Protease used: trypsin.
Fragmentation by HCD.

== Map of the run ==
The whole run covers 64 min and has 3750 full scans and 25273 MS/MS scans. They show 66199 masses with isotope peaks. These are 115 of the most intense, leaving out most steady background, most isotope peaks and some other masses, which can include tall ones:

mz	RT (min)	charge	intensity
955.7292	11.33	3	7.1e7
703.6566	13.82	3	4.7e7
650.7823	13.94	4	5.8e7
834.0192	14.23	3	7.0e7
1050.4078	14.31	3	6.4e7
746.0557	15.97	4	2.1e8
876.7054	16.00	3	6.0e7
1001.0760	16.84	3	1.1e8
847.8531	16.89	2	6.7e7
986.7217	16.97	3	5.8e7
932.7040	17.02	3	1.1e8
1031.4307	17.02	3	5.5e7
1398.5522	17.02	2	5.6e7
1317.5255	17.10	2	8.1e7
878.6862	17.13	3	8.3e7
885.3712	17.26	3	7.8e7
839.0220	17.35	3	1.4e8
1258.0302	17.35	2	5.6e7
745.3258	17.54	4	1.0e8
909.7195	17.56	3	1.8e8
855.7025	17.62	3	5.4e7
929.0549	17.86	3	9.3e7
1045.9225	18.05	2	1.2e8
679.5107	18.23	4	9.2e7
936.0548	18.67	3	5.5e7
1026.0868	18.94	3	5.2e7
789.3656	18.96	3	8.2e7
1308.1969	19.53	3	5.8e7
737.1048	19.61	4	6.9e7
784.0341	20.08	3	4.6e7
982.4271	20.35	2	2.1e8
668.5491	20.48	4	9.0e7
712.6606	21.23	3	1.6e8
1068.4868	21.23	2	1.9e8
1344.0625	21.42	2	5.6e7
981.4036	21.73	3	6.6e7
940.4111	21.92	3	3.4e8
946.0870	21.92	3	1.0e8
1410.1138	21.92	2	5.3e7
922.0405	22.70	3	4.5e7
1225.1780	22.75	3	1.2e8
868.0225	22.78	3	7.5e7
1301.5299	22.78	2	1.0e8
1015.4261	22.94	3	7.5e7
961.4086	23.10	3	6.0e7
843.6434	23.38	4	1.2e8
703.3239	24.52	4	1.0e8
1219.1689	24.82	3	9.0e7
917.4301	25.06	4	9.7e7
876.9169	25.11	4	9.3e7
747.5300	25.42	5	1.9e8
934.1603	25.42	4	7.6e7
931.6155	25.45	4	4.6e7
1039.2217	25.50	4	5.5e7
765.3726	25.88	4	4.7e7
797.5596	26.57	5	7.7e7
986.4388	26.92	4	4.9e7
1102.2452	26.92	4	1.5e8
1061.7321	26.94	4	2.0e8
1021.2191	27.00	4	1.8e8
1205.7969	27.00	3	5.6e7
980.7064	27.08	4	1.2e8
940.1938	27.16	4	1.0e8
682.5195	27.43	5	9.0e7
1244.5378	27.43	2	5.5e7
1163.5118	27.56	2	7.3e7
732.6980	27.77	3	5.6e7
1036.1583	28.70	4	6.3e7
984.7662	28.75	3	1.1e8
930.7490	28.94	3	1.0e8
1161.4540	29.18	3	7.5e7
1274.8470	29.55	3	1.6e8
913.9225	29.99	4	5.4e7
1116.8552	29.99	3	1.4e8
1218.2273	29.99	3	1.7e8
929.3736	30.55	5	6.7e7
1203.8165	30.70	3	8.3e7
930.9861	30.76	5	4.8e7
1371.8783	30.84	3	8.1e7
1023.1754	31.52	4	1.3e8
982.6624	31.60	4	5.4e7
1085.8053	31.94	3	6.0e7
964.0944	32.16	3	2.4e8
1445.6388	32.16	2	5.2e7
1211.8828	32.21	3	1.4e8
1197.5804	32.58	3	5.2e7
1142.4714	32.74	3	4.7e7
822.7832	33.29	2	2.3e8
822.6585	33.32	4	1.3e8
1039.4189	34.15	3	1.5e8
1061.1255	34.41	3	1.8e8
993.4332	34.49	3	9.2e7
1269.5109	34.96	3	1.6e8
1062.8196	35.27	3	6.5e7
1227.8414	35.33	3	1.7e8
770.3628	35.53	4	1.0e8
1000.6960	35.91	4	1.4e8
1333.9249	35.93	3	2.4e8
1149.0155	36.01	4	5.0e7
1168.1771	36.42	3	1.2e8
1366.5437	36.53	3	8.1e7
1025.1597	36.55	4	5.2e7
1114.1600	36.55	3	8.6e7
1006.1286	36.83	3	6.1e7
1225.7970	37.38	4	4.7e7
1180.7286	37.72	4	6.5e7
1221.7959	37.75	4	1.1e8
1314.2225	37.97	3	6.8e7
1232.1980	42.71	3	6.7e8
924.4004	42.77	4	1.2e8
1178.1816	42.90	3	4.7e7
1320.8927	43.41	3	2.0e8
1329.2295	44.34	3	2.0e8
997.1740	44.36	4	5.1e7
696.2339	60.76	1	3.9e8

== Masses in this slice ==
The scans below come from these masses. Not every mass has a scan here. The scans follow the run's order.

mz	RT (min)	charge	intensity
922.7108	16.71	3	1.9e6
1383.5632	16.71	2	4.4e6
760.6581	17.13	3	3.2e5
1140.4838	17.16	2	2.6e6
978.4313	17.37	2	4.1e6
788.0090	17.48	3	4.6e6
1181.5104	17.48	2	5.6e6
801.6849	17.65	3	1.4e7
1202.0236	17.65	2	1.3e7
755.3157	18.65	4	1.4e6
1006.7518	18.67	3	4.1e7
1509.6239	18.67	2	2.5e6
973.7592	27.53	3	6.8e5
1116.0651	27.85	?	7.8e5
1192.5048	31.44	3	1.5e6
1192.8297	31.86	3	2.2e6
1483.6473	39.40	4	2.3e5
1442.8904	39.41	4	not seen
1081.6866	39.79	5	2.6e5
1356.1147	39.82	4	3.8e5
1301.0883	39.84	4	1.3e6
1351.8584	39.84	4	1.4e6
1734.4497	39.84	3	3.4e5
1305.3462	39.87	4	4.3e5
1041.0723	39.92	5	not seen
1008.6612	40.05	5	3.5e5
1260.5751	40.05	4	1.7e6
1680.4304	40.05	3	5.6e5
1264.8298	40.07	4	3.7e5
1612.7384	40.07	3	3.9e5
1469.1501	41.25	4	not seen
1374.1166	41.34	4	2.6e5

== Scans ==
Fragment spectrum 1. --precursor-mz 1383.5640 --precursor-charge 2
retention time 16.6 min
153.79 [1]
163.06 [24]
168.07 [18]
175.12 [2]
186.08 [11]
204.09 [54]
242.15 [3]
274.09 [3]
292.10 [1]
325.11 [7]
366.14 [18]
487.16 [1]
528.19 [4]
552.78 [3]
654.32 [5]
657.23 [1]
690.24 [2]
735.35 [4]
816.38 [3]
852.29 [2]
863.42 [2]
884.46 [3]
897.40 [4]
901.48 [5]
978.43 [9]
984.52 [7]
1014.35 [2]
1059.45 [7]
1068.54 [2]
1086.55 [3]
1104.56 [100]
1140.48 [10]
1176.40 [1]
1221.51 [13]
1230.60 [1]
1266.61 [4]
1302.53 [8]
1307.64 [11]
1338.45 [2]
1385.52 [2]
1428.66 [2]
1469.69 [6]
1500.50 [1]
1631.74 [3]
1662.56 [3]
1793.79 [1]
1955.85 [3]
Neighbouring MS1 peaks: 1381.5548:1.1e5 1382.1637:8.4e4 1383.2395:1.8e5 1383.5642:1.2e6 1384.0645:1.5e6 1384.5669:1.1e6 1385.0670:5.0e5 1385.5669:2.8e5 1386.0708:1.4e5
Best candidate: LQLSNGNR carrying about 1865 Da of N-glycan of unsettled composition
Confidence: 0.90
Annotation: 1104.56 Y1 | 204.09 HexNAc oxonium | 366.14 HexHexNAc oxonium | 168.07 HexNAc-2H2O oxonium | 186.08 HexNAc-H2O oxonium | 1307.64 Y2 | 1469.69 Y3 | 654.32 Y2^2 | 901.48 Y0 | 528.19 Hex2HexNAc oxonium | 735.35 Y3^2 | 897.40 Y5^2 | 816.38 Y4^2 | 242.15 b2 | 1631.74 Y4 | 552.78 Y1^2 | 175.12 y1 | 1793.79 Y5

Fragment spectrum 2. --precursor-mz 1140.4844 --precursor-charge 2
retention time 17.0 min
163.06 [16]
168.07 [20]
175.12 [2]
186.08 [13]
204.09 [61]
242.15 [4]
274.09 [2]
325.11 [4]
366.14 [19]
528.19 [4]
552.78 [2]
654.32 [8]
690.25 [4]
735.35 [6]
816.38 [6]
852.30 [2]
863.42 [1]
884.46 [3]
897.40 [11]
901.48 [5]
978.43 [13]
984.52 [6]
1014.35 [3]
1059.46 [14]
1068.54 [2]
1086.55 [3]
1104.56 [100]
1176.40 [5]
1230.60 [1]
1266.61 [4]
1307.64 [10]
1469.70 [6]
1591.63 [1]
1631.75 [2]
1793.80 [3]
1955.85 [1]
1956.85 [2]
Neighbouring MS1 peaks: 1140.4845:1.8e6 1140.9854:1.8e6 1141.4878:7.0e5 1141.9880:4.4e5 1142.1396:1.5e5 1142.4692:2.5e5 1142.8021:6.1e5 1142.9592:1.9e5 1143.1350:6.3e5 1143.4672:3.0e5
Best candidate: LQLSNGN(+1378.48)R
Confidence: 0.90
Annotation: 1104.56 Y1 | 204.09 HexNAc oxonium | 168.07 HexNAc-2H2O oxonium | 366.14 HexHexNAc oxonium | 186.08 HexNAc-H2O oxonium | 897.40 Y5^2 | 1307.64 Y2 | 654.32 Y2^2 | 735.35 Y3^2 | 1469.70 Y3 | 816.38 Y4^2 | 901.48 Y0 | 528.19 Hex2HexNAc oxonium | 242.15 b2 | 1793.80 Y5 | 552.78 Y1^2 | 1631.75 Y4 | 175.12 y1

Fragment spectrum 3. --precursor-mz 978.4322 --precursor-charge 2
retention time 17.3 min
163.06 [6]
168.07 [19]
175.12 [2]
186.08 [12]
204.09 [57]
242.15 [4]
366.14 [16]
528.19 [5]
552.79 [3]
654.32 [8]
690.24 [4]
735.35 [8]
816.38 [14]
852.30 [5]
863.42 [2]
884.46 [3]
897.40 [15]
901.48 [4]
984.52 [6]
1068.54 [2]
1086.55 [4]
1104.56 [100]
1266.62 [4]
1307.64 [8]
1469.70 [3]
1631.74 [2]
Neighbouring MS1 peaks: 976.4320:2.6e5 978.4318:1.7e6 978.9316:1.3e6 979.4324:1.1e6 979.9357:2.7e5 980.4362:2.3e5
Best candidate: LQLSNGN(+1054.37)R
Confidence: 0.90
Annotation: 1104.56 Y1 | 204.09 HexNAc oxonium | 168.07 HexNAc-2H2O oxonium | 366.14 HexHexNAc oxonium | 897.40 Y5^2 | 816.38 Y4^2 | 186.08 HexNAc-H2O oxonium | 1307.64 Y2 | 654.32 Y2^2 | 735.35 Y3^2 | 528.19 Hex2HexNAc oxonium | 901.48 Y0 | 242.15 b2 | 552.79 Y1^2 | 1469.70 Y3 | 1631.74 Y4 | 175.12 y1

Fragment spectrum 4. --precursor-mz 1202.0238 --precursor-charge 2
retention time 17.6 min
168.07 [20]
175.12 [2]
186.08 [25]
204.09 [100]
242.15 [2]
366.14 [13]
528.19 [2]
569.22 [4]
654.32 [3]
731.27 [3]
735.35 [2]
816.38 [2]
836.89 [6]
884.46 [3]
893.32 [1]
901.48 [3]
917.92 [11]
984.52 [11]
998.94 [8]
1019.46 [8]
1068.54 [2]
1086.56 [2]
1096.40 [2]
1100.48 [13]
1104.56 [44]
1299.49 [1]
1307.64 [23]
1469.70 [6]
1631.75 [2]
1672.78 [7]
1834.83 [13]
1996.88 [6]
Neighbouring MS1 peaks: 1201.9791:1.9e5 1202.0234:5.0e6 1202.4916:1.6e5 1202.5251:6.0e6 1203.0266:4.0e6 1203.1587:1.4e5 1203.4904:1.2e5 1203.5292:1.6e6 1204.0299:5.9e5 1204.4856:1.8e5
Best candidate: LQLSNGN(+1501.56)R
Confidence: 0.90
Annotation: 204.09 HexNAc oxonium | 1104.56 Y1 | 186.08 HexNAc-H2O oxonium | 1307.64 Y2 | 168.07 HexNAc-2H2O oxonium | 366.14 HexHexNAc oxonium | 1469.70 Y3 | 654.32 Y2^2 | 901.48 Y0 | 1631.75 Y4 | 242.15 b2 | 175.12 y1 | 735.35 Y3^2 | 528.19 Hex2HexNAc oxonium | 816.38 Y4^2

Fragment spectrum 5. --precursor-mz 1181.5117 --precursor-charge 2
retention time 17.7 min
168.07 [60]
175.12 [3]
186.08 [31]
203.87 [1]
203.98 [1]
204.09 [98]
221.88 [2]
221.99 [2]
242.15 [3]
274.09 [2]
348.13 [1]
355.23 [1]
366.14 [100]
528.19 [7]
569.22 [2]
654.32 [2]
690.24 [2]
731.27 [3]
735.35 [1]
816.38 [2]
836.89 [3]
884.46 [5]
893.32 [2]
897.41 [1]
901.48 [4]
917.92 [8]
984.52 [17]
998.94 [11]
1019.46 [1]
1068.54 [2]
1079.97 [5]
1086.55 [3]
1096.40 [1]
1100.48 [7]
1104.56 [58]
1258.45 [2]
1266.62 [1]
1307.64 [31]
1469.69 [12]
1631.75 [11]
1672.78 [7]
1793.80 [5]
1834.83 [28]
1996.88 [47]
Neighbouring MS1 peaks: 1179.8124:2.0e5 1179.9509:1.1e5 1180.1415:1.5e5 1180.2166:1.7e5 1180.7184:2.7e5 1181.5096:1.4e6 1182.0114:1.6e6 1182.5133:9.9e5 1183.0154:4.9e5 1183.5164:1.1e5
Best candidate: LQLSNGN(+1460.53)R
Confidence: 0.90
Annotation: 366.14 HexHexNAc oxonium | 204.09 HexNAc oxonium | 168.07 HexNAc-2H2O oxonium | 1104.56 Y1 | 186.08 HexNAc-H2O oxonium | 1307.64 Y2 | 1469.69 Y3 | 1631.75 Y4 | 528.19 Hex2HexNAc oxonium | 1793.80 Y5 | 901.48 Y0 | 242.15 b2 | 175.12 y1 | 654.32 Y2^2 | 816.38 Y4^2 | 735.35 Y3^2 | 897.41 Y5^2 | 355.23 b3

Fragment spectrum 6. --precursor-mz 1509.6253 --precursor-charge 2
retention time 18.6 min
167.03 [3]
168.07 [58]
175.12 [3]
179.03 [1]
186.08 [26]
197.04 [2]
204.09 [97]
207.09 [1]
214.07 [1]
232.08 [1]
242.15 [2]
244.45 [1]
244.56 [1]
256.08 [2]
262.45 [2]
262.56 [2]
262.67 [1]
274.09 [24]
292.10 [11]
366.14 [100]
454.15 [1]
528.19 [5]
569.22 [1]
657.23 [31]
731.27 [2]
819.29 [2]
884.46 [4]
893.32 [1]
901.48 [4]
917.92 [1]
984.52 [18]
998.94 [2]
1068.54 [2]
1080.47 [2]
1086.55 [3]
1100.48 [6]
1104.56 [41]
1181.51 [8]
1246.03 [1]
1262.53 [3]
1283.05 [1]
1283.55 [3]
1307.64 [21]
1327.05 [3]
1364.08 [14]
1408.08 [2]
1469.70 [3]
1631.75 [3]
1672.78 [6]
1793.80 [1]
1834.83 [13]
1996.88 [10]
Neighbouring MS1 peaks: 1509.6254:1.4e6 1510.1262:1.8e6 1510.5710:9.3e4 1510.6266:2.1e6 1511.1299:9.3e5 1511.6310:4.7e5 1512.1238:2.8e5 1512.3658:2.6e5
Best candidate: LQLSNGN(+2116.76)R
Confidence: 0.90
Annotation: 366.14 HexHexNAc oxonium | 204.09 HexNAc oxonium | 168.07 HexNAc-2H2O oxonium | 1104.56 Y1 | 657.23 HexHexNAcNeuAc oxonium | 186.08 HexNAc-H2O oxonium | 274.09 NeuAc-H2O oxonium | 1307.64 Y2 | 292.10 NeuAc oxonium | 528.19 Hex2HexNAc oxonium | 901.48 Y0 | 1469.70 Y3 | 1631.75 Y4 | 175.12 y1 | 242.15 b2 | 1793.80 Y5

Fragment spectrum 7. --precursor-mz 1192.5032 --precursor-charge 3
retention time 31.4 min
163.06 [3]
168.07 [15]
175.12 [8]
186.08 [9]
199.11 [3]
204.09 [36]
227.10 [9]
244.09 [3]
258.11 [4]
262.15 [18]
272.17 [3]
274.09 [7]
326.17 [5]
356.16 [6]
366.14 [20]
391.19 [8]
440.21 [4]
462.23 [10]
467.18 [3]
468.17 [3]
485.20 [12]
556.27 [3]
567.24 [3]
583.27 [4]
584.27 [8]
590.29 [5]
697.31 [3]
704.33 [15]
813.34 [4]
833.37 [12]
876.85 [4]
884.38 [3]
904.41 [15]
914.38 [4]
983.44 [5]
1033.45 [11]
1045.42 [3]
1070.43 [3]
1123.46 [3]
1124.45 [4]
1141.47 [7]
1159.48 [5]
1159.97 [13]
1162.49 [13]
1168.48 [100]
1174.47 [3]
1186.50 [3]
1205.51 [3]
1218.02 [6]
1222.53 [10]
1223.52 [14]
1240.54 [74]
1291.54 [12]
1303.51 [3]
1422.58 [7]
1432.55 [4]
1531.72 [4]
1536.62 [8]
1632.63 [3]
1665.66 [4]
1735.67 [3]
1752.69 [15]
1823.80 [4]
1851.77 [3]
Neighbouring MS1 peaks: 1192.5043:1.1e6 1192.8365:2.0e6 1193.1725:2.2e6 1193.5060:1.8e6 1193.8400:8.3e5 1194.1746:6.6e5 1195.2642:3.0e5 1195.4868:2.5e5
Best candidate: QEPEVNGGSGDAVPSGNEVSENMEEEAENQAESR
Confidence: 0.99
Annotation: 1168.48 y21^2 | 1240.54 b13 | 262.15 y2 | 704.33 y6 | 904.41 y8 | 1752.69 y15 | 1223.52 b13-17 | 1159.97 y21-17^2 | 1162.49 y10 | 1291.54 y11 | 485.20 internal PSGNE | 833.37 y7 | 1033.45 y9 | 462.23 y4 | 1222.53 b13-18 | 227.10 internal EP | 584.27 internal PSGNEV | 1536.62 y13 | 391.19 y3 | 175.12 y1 | 1141.47 b12 | 1422.58 y12 | 356.16 internal PSGN | 1218.02 y22^2 | 1159.48 y21-18^2 | 590.29 y5 | 326.17 internal PEV | 876.85 y15^2 | 440.21 internal PEVN | 1665.66 y14 | 583.27 b5 | 1823.80 b19 | 1124.45 b12-17 | 258.11 b2 | 1186.50 parent-18^3 | 467.18 b4-17 | 1851.77 y16 | 697.31 b6 | 244.09 internal NE | 199.11 internal EP-28 | 1123.46 b12-18 | 1735.67 y15-17 | 1070.43 b11

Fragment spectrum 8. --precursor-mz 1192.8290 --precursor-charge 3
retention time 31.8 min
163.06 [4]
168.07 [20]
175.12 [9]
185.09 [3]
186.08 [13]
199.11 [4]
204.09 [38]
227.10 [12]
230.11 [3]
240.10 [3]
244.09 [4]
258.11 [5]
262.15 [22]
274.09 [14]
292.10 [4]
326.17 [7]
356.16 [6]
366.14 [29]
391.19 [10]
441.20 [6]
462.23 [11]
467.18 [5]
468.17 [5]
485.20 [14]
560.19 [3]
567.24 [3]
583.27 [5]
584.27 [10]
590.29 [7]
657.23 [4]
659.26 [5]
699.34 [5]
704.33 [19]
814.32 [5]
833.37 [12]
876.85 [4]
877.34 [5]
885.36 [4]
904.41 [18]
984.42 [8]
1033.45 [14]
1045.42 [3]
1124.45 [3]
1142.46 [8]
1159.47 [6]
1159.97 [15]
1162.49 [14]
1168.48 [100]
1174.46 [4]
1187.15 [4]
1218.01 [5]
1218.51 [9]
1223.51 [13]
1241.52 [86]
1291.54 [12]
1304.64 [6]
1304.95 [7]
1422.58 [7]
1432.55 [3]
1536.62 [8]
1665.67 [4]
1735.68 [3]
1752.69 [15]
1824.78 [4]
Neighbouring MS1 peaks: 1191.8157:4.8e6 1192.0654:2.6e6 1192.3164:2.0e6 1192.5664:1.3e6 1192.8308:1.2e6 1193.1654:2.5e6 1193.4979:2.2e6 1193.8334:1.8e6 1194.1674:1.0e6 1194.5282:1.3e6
Relative to scan 7, this peptide measures about 0.98 Da heavier. Shared peaks include scan 7's y11, y12, y13, y14, y15, y15^2, y21^2 and y22^2. Moved by the same mass: scan 7's b12 to 1142.46, b13 to 1241.52, b19 to 1824.78.
Best candidate: QEPEVN(+0.98)GGSGDAVPSGNEVSENMEEEAENQAESR
Confidence: 0.90
Annotation: 1168.48 y21^2 | 1241.52 b13 | 262.15 y2 | 704.33 y6 | 904.41 y8 | 1752.69 y15 | 1159.97 y21-17^2 | 485.20 internal PSGNE | 1033.45 y9 | 1162.49 y10 | 1223.51 b13-18 | 1291.54 y11 | 833.37 y7 | 227.10 internal EP | 462.23 y4 | 391.19 y3 | 584.27 internal PSGNEV | 175.12 y1 | 1218.51 y22^2 13C | 1536.62 y13 | 1142.46 b12 | 590.29 y5 | 326.17 internal PEV | 1422.58 y12 | 356.16 internal PSGN | 441.20 internal PEVN(+0.98) | 1159.47 y21-18^2 | 583.27 b5 | 877.34 y15^2 13C | 467.18 b4-17 | 258.11 b2 | 1218.01 y22^2 | 1187.15 parent-17^3 | 1824.78 b19 | 1665.67 y14 | 876.85 y15^2 | 244.09 internal NE | 199.11 internal EP-28 | 240.10 b2-18 | 185.09 internal PS | 230.11 a2 | 1735.68 y15-17 | 1124.45 b12-18

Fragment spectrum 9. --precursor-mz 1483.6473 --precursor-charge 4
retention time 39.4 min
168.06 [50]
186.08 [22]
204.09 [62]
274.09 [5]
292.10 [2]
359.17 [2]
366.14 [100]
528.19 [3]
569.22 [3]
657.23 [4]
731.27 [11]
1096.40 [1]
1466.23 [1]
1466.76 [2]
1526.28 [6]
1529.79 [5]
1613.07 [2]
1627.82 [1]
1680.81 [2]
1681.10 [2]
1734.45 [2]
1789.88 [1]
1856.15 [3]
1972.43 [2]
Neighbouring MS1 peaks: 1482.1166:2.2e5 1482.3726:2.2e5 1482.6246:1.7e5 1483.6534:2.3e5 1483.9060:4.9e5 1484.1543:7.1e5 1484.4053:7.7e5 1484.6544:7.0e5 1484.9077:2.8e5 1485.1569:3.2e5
Best candidate: no confident match

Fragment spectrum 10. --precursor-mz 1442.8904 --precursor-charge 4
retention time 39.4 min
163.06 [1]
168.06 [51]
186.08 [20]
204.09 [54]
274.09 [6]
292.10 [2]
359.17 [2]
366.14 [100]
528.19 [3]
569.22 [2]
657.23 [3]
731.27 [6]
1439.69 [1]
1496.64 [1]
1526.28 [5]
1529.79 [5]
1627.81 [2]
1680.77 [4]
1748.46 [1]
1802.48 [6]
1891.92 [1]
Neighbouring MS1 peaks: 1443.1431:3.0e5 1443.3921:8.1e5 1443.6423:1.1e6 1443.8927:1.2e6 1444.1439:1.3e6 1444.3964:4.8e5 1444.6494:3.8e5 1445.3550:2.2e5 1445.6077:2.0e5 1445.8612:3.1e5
Best candidate: no peptide assigned

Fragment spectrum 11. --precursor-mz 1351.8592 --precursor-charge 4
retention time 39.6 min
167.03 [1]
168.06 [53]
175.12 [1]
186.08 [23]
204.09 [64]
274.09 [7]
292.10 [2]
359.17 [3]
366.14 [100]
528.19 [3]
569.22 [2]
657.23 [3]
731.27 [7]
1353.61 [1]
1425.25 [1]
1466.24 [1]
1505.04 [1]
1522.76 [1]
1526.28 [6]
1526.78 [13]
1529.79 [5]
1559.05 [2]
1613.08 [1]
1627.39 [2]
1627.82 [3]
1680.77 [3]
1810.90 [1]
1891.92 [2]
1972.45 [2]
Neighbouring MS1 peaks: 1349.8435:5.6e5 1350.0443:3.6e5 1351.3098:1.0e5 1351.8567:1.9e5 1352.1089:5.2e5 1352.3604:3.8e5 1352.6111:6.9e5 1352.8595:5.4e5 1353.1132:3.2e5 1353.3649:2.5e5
Best candidate: no reliable match

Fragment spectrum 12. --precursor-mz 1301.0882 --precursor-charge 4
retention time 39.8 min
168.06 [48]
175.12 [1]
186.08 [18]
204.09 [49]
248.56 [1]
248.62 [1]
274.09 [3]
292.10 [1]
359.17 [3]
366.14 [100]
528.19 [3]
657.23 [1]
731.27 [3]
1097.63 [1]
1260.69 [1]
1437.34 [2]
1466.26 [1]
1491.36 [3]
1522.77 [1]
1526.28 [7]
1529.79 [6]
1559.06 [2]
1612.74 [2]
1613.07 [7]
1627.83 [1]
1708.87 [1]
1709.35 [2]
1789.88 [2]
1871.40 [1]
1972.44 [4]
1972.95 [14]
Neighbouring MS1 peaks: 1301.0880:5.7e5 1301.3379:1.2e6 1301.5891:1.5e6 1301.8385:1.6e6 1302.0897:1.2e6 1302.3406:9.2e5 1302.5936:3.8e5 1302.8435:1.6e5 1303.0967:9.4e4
Best candidate: RSDSVILNVLYGPDAPTISPLNTSYR plus an N-glycan near 2353 Da; its composition is open
Confidence: 0.90
Annotation: 366.14 HexHexNAc oxonium | 204.09 HexNAc oxonium | 168.06 HexNAc-2H2O oxonium | 186.08 HexNAc-H2O oxonium | 1526.28 Y1^2 | 1529.79 b14 | 528.19 Hex2HexNAc oxonium | 359.17 b3 | 1789.88 Y4^2 | 1260.69 b11 | 1627.83 Y2^2 | 1097.63 b10 | 175.12 y1

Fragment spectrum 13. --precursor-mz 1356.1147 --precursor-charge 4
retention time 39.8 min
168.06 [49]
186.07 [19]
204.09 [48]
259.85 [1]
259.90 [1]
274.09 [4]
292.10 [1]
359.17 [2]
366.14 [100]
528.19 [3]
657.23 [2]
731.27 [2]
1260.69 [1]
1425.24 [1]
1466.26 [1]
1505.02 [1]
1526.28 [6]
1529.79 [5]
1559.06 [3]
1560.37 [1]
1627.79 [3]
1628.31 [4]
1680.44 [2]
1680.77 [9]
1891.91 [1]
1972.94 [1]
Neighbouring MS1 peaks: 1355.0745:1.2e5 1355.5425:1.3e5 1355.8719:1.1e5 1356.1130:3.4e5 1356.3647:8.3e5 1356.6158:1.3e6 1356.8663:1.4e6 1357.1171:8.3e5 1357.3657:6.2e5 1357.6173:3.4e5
Best candidate: no confident match

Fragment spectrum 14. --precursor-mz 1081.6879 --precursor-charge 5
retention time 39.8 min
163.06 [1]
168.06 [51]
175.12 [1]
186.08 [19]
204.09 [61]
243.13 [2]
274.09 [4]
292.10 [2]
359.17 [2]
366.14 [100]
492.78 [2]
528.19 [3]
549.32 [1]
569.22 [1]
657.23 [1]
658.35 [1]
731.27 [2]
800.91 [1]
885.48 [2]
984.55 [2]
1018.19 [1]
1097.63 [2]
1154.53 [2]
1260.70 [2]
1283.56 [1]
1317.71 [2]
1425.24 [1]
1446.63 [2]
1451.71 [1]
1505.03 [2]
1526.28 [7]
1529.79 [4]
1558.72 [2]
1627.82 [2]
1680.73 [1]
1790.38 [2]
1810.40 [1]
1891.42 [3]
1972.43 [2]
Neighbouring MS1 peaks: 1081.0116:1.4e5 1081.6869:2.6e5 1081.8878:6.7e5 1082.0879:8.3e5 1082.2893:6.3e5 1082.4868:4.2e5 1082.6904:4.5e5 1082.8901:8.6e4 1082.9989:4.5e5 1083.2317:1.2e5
Best candidate: RSDSVILNVLYGPDAPTISPLNTSYR carrying about 2556 Da of N-glycan of unsettled composition
Confidence: 0.90
Annotation: 366.14 HexHexNAc oxonium | 204.09 HexNAc oxonium | 168.06 HexNAc-2H2O oxonium | 186.08 HexNAc-H2O oxonium | 1526.28 Y1^2 | 1529.79 b14 | 528.19 Hex2HexNAc oxonium | 1627.82 Y2^2 | 1097.63 b10 | 359.17 b3 | 984.55 b9 | 885.48 b8 | 1317.71 b12 | 1260.70 b11 | 492.78 b9^2 | 658.35 b6 | 549.32 b10^2 | 175.12 y1 | 800.91 b15^2

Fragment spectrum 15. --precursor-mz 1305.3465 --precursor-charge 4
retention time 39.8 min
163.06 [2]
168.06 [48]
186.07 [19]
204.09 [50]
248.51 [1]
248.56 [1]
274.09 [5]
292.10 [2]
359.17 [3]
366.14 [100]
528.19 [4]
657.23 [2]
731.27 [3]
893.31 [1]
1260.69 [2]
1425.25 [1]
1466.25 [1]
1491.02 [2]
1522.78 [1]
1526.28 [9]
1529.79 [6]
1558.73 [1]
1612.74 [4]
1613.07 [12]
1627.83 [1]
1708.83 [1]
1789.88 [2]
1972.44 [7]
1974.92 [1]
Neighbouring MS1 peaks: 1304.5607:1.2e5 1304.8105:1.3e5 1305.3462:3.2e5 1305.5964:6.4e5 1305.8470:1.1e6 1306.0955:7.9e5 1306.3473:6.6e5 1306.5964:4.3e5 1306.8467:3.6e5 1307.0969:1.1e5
Best candidate: not identified

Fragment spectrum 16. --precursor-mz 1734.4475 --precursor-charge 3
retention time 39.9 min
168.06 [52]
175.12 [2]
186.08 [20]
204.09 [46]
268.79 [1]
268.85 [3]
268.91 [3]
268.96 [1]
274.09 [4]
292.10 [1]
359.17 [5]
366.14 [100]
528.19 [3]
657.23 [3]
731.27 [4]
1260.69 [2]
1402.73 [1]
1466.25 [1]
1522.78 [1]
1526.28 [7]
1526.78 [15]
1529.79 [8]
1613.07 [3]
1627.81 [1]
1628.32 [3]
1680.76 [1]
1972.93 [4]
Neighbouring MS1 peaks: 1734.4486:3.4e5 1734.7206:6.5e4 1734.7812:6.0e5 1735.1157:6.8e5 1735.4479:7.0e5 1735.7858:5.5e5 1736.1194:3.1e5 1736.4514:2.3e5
Best candidate: unassigned

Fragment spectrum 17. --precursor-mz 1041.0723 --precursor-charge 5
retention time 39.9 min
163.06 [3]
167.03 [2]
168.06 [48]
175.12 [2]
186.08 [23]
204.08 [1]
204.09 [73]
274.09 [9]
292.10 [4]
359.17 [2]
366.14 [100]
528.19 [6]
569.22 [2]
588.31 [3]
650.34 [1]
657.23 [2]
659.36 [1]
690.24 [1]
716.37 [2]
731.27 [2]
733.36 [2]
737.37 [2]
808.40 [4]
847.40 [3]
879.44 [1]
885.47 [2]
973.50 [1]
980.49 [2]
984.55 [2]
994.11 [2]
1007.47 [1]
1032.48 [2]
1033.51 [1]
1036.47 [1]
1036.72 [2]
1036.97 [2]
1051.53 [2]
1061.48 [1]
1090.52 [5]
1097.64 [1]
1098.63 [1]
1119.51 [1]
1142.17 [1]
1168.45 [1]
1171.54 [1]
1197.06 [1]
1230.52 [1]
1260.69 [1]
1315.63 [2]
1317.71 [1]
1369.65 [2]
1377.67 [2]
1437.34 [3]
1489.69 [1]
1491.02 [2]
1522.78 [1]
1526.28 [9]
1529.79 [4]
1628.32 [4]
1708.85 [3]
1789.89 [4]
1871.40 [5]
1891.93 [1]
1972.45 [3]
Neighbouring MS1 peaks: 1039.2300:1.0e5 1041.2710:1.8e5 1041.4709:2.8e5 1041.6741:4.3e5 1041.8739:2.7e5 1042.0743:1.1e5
Best candidate: RSDSVILNVLYGPDAPTISPLNTSYR with an N-glycan of about 2353 Da, composition not settled
Confidence: 0.90
Annotation: 366.14 HexHexNAc oxonium | 204.09 HexNAc oxonium | 168.06 HexNAc-2H2O oxonium | 186.08 HexNAc-H2O oxonium | 1526.28 Y1^2 | 528.19 Hex2HexNAc oxonium | 1529.79 b14 | 1789.89 Y4^2 | 1708.85 Y3^2 | 175.12 y1 | 984.55 b9 | 885.47 b8 | 359.17 b3 | 973.50 y18-18^2 | 1260.69 b11 | 1097.64 b10 | 1317.71 b12 | 659.36 b12^2

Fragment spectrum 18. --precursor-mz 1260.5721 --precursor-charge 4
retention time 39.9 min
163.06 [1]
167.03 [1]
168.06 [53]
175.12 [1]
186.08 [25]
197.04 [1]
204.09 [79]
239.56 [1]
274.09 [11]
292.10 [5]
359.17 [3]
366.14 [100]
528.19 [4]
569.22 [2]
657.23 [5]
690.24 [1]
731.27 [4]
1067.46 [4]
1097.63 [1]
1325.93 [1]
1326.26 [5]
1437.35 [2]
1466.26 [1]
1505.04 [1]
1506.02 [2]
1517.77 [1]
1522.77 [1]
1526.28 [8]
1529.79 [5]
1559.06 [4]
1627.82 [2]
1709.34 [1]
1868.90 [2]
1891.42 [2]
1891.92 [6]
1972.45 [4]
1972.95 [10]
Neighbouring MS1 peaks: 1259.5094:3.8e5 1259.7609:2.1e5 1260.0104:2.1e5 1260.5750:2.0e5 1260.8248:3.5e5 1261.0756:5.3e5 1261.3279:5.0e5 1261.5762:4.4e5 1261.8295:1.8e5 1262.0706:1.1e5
Best candidate: no peptide assigned

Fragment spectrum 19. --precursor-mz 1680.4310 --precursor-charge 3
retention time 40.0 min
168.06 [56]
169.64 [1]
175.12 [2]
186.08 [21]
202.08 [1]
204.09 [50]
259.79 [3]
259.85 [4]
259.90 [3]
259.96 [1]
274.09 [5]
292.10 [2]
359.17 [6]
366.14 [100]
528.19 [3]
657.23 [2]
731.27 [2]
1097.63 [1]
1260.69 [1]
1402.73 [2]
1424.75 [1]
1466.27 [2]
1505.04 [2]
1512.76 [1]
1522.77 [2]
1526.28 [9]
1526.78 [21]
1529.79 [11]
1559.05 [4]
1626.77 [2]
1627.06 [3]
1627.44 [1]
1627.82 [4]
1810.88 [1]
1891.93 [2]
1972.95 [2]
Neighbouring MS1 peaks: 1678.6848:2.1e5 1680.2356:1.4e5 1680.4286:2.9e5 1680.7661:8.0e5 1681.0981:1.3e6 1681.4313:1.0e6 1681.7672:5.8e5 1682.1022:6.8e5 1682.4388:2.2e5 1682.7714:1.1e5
Best candidate: RSDSVILNVLYGPDAPTISPLNTSYR, glycosylated (about 2191 Da of glycan, composition uncertain)
Confidence: 0.90
Annotation: 366.14 HexHexNAc oxonium | 168.06 HexNAc-2H2O oxonium | 204.09 HexNAc oxonium | 186.08 HexNAc-H2O oxonium | 1526.78 Y1^2 13C | 1529.79 b14 | 1526.28 Y1^2 | 359.17 b3 | 1627.82 Y2^2 | 528.19 Hex2HexNAc oxonium | 175.12 y1 | 1260.69 b11 | 1097.63 b10 | 1424.75 Y0^2 | 1512.76 b14-17

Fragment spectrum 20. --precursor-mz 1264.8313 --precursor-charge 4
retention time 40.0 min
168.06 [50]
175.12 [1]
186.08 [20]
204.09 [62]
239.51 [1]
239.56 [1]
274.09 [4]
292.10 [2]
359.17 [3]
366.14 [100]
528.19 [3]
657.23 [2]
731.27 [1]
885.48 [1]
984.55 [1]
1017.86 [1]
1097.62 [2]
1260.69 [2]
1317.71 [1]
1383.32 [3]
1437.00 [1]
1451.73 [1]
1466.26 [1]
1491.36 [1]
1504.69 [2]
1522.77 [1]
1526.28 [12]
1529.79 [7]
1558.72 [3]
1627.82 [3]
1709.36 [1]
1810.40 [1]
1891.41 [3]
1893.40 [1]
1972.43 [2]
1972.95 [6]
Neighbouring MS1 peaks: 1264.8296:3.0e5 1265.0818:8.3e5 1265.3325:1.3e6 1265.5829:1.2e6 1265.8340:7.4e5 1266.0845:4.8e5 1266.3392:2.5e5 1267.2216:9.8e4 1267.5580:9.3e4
Best candidate: RSDSVILNVLYGPDAPTISPLNTSYR with an N-glycan of about 2206 Da, composition not settled, taking the precursor as the M+2 isotope peak
Confidence: 0.90
Annotation: 366.14 HexHexNAc oxonium | 204.09 HexNAc oxonium | 168.06 HexNAc-2H2O oxonium | 186.08 HexNAc-H2O oxonium | 1526.28 Y1^2 | 1529.79 b14 | 274.09 NeuAc-H2O oxonium | 528.19 Hex2HexNAc oxonium | 1627.82 Y2^2 | 359.17 b3 | 1260.69 b11 | 1097.62 b10 | 657.23 HexHexNAcNeuAc oxonium | 292.10 NeuAc oxonium | 984.55 b9 | 885.48 b8 | 175.12 y1 | 1317.71 b12 | 1017.86 Y1^3

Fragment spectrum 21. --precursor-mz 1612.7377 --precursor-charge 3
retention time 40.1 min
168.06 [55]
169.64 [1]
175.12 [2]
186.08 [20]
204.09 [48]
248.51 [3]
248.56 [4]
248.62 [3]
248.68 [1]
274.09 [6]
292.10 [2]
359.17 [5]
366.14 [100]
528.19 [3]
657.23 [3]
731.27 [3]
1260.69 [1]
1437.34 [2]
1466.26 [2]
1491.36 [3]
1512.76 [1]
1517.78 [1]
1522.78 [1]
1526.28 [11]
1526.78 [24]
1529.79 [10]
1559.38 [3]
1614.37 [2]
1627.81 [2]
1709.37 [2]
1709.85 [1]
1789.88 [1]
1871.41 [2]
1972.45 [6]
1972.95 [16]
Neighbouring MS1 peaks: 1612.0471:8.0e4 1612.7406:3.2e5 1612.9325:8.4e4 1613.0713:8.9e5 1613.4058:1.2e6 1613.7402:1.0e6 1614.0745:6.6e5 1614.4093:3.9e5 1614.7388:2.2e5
Best candidate: no peptide assigned

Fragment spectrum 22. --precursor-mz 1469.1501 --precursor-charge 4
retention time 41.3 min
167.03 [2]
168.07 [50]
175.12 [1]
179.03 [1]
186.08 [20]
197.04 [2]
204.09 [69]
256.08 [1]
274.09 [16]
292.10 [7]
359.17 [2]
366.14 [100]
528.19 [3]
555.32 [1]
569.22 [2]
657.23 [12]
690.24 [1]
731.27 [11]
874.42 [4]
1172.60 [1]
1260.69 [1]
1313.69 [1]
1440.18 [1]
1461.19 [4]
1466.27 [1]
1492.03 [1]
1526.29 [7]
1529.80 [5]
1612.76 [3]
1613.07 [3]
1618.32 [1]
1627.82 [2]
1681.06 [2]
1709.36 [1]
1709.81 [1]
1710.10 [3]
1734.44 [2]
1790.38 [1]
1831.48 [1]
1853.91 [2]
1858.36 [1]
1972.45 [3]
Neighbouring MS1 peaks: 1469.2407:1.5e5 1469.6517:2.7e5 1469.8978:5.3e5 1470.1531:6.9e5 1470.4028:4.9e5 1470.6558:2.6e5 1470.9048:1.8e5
Best candidate: none found

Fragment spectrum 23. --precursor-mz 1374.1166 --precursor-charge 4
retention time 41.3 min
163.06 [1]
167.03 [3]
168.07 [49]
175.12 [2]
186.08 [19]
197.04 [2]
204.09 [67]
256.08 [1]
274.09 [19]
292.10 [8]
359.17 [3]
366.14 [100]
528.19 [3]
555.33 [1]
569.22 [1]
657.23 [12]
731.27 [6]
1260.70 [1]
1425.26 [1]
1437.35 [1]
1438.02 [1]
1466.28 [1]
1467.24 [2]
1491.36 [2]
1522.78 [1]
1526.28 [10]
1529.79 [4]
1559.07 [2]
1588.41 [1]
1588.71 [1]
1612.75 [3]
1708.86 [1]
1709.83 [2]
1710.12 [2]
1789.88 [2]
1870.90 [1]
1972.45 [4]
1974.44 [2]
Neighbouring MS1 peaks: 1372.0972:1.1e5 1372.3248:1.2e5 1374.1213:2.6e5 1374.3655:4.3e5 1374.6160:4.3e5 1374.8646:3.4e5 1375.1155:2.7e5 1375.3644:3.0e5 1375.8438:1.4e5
Best candidate: unassigned

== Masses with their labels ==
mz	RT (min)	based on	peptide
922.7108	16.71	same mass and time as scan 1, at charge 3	LQLSNGNR carrying about 1865 Da of N-glycan of unsettled composition
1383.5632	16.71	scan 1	LQLSNGNR plus an N-glycan near 1865 Da; its composition is open
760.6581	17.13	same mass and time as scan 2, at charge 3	LQLSNGN(+1378.48)R
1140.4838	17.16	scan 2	LQLSNGN(+1378.48)R
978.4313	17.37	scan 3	LQLSNGN(+1054.37)R
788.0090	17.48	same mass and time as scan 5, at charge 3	LQLSNGN(+1460.53)R
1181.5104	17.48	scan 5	LQLSNGN(+1460.53)R
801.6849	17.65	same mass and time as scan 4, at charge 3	LQLSNGN(+1501.56)R
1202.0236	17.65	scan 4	LQLSNGN(+1501.56)R
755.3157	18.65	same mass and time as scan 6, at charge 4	LQLSNGN(+2116.76)R
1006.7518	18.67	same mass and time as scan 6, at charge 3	LQLSNGN(+2116.76)R
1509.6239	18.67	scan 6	LQLSNGN(+2116.76)R
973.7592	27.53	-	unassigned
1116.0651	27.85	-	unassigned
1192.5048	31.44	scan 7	QEPEVNGGSGDAVPSGNEVSENMEEEAENQAESR
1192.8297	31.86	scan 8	QEPEVN(+0.98)GGSGDAVPSGNEVSENMEEEAENQAESR
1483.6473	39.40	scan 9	unassigned
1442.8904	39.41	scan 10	unassigned
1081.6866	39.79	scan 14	RSDSVILNVLYGPDAPTISPLNTSYR carrying about 2556 Da of N-glycan of unsettled composition
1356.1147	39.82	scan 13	unassigned
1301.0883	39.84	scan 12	RSDSVILNVLYGPDAPTISPLNTSYR, glycosylated (about 2353 Da of glycan, composition uncertain)
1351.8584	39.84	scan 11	unassigned
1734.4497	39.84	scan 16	unassigned
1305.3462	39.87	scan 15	unassigned
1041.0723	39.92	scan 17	RSDSVILNVLYGPDAPTISPLNTSYR carrying about 2353 Da of N-glycan of unsettled composition
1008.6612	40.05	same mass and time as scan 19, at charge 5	RSDSVILNVLYGPDAPTISPLNTSYR carrying about 2191 Da of N-glycan of unsettled composition
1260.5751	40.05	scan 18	unassigned
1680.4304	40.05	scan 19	RSDSVILNVLYGPDAPTISPLNTSYR, glycosylated (about 2191 Da of glycan, composition uncertain)
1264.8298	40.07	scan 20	RSDSVILNVLYGPDAPTISPLNTSYR carrying about 2206 Da of N-glycan of unsettled composition, taking the precursor as the M+2 isotope peak
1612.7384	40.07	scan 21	unassigned
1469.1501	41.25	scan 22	unassigned
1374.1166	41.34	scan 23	unassigned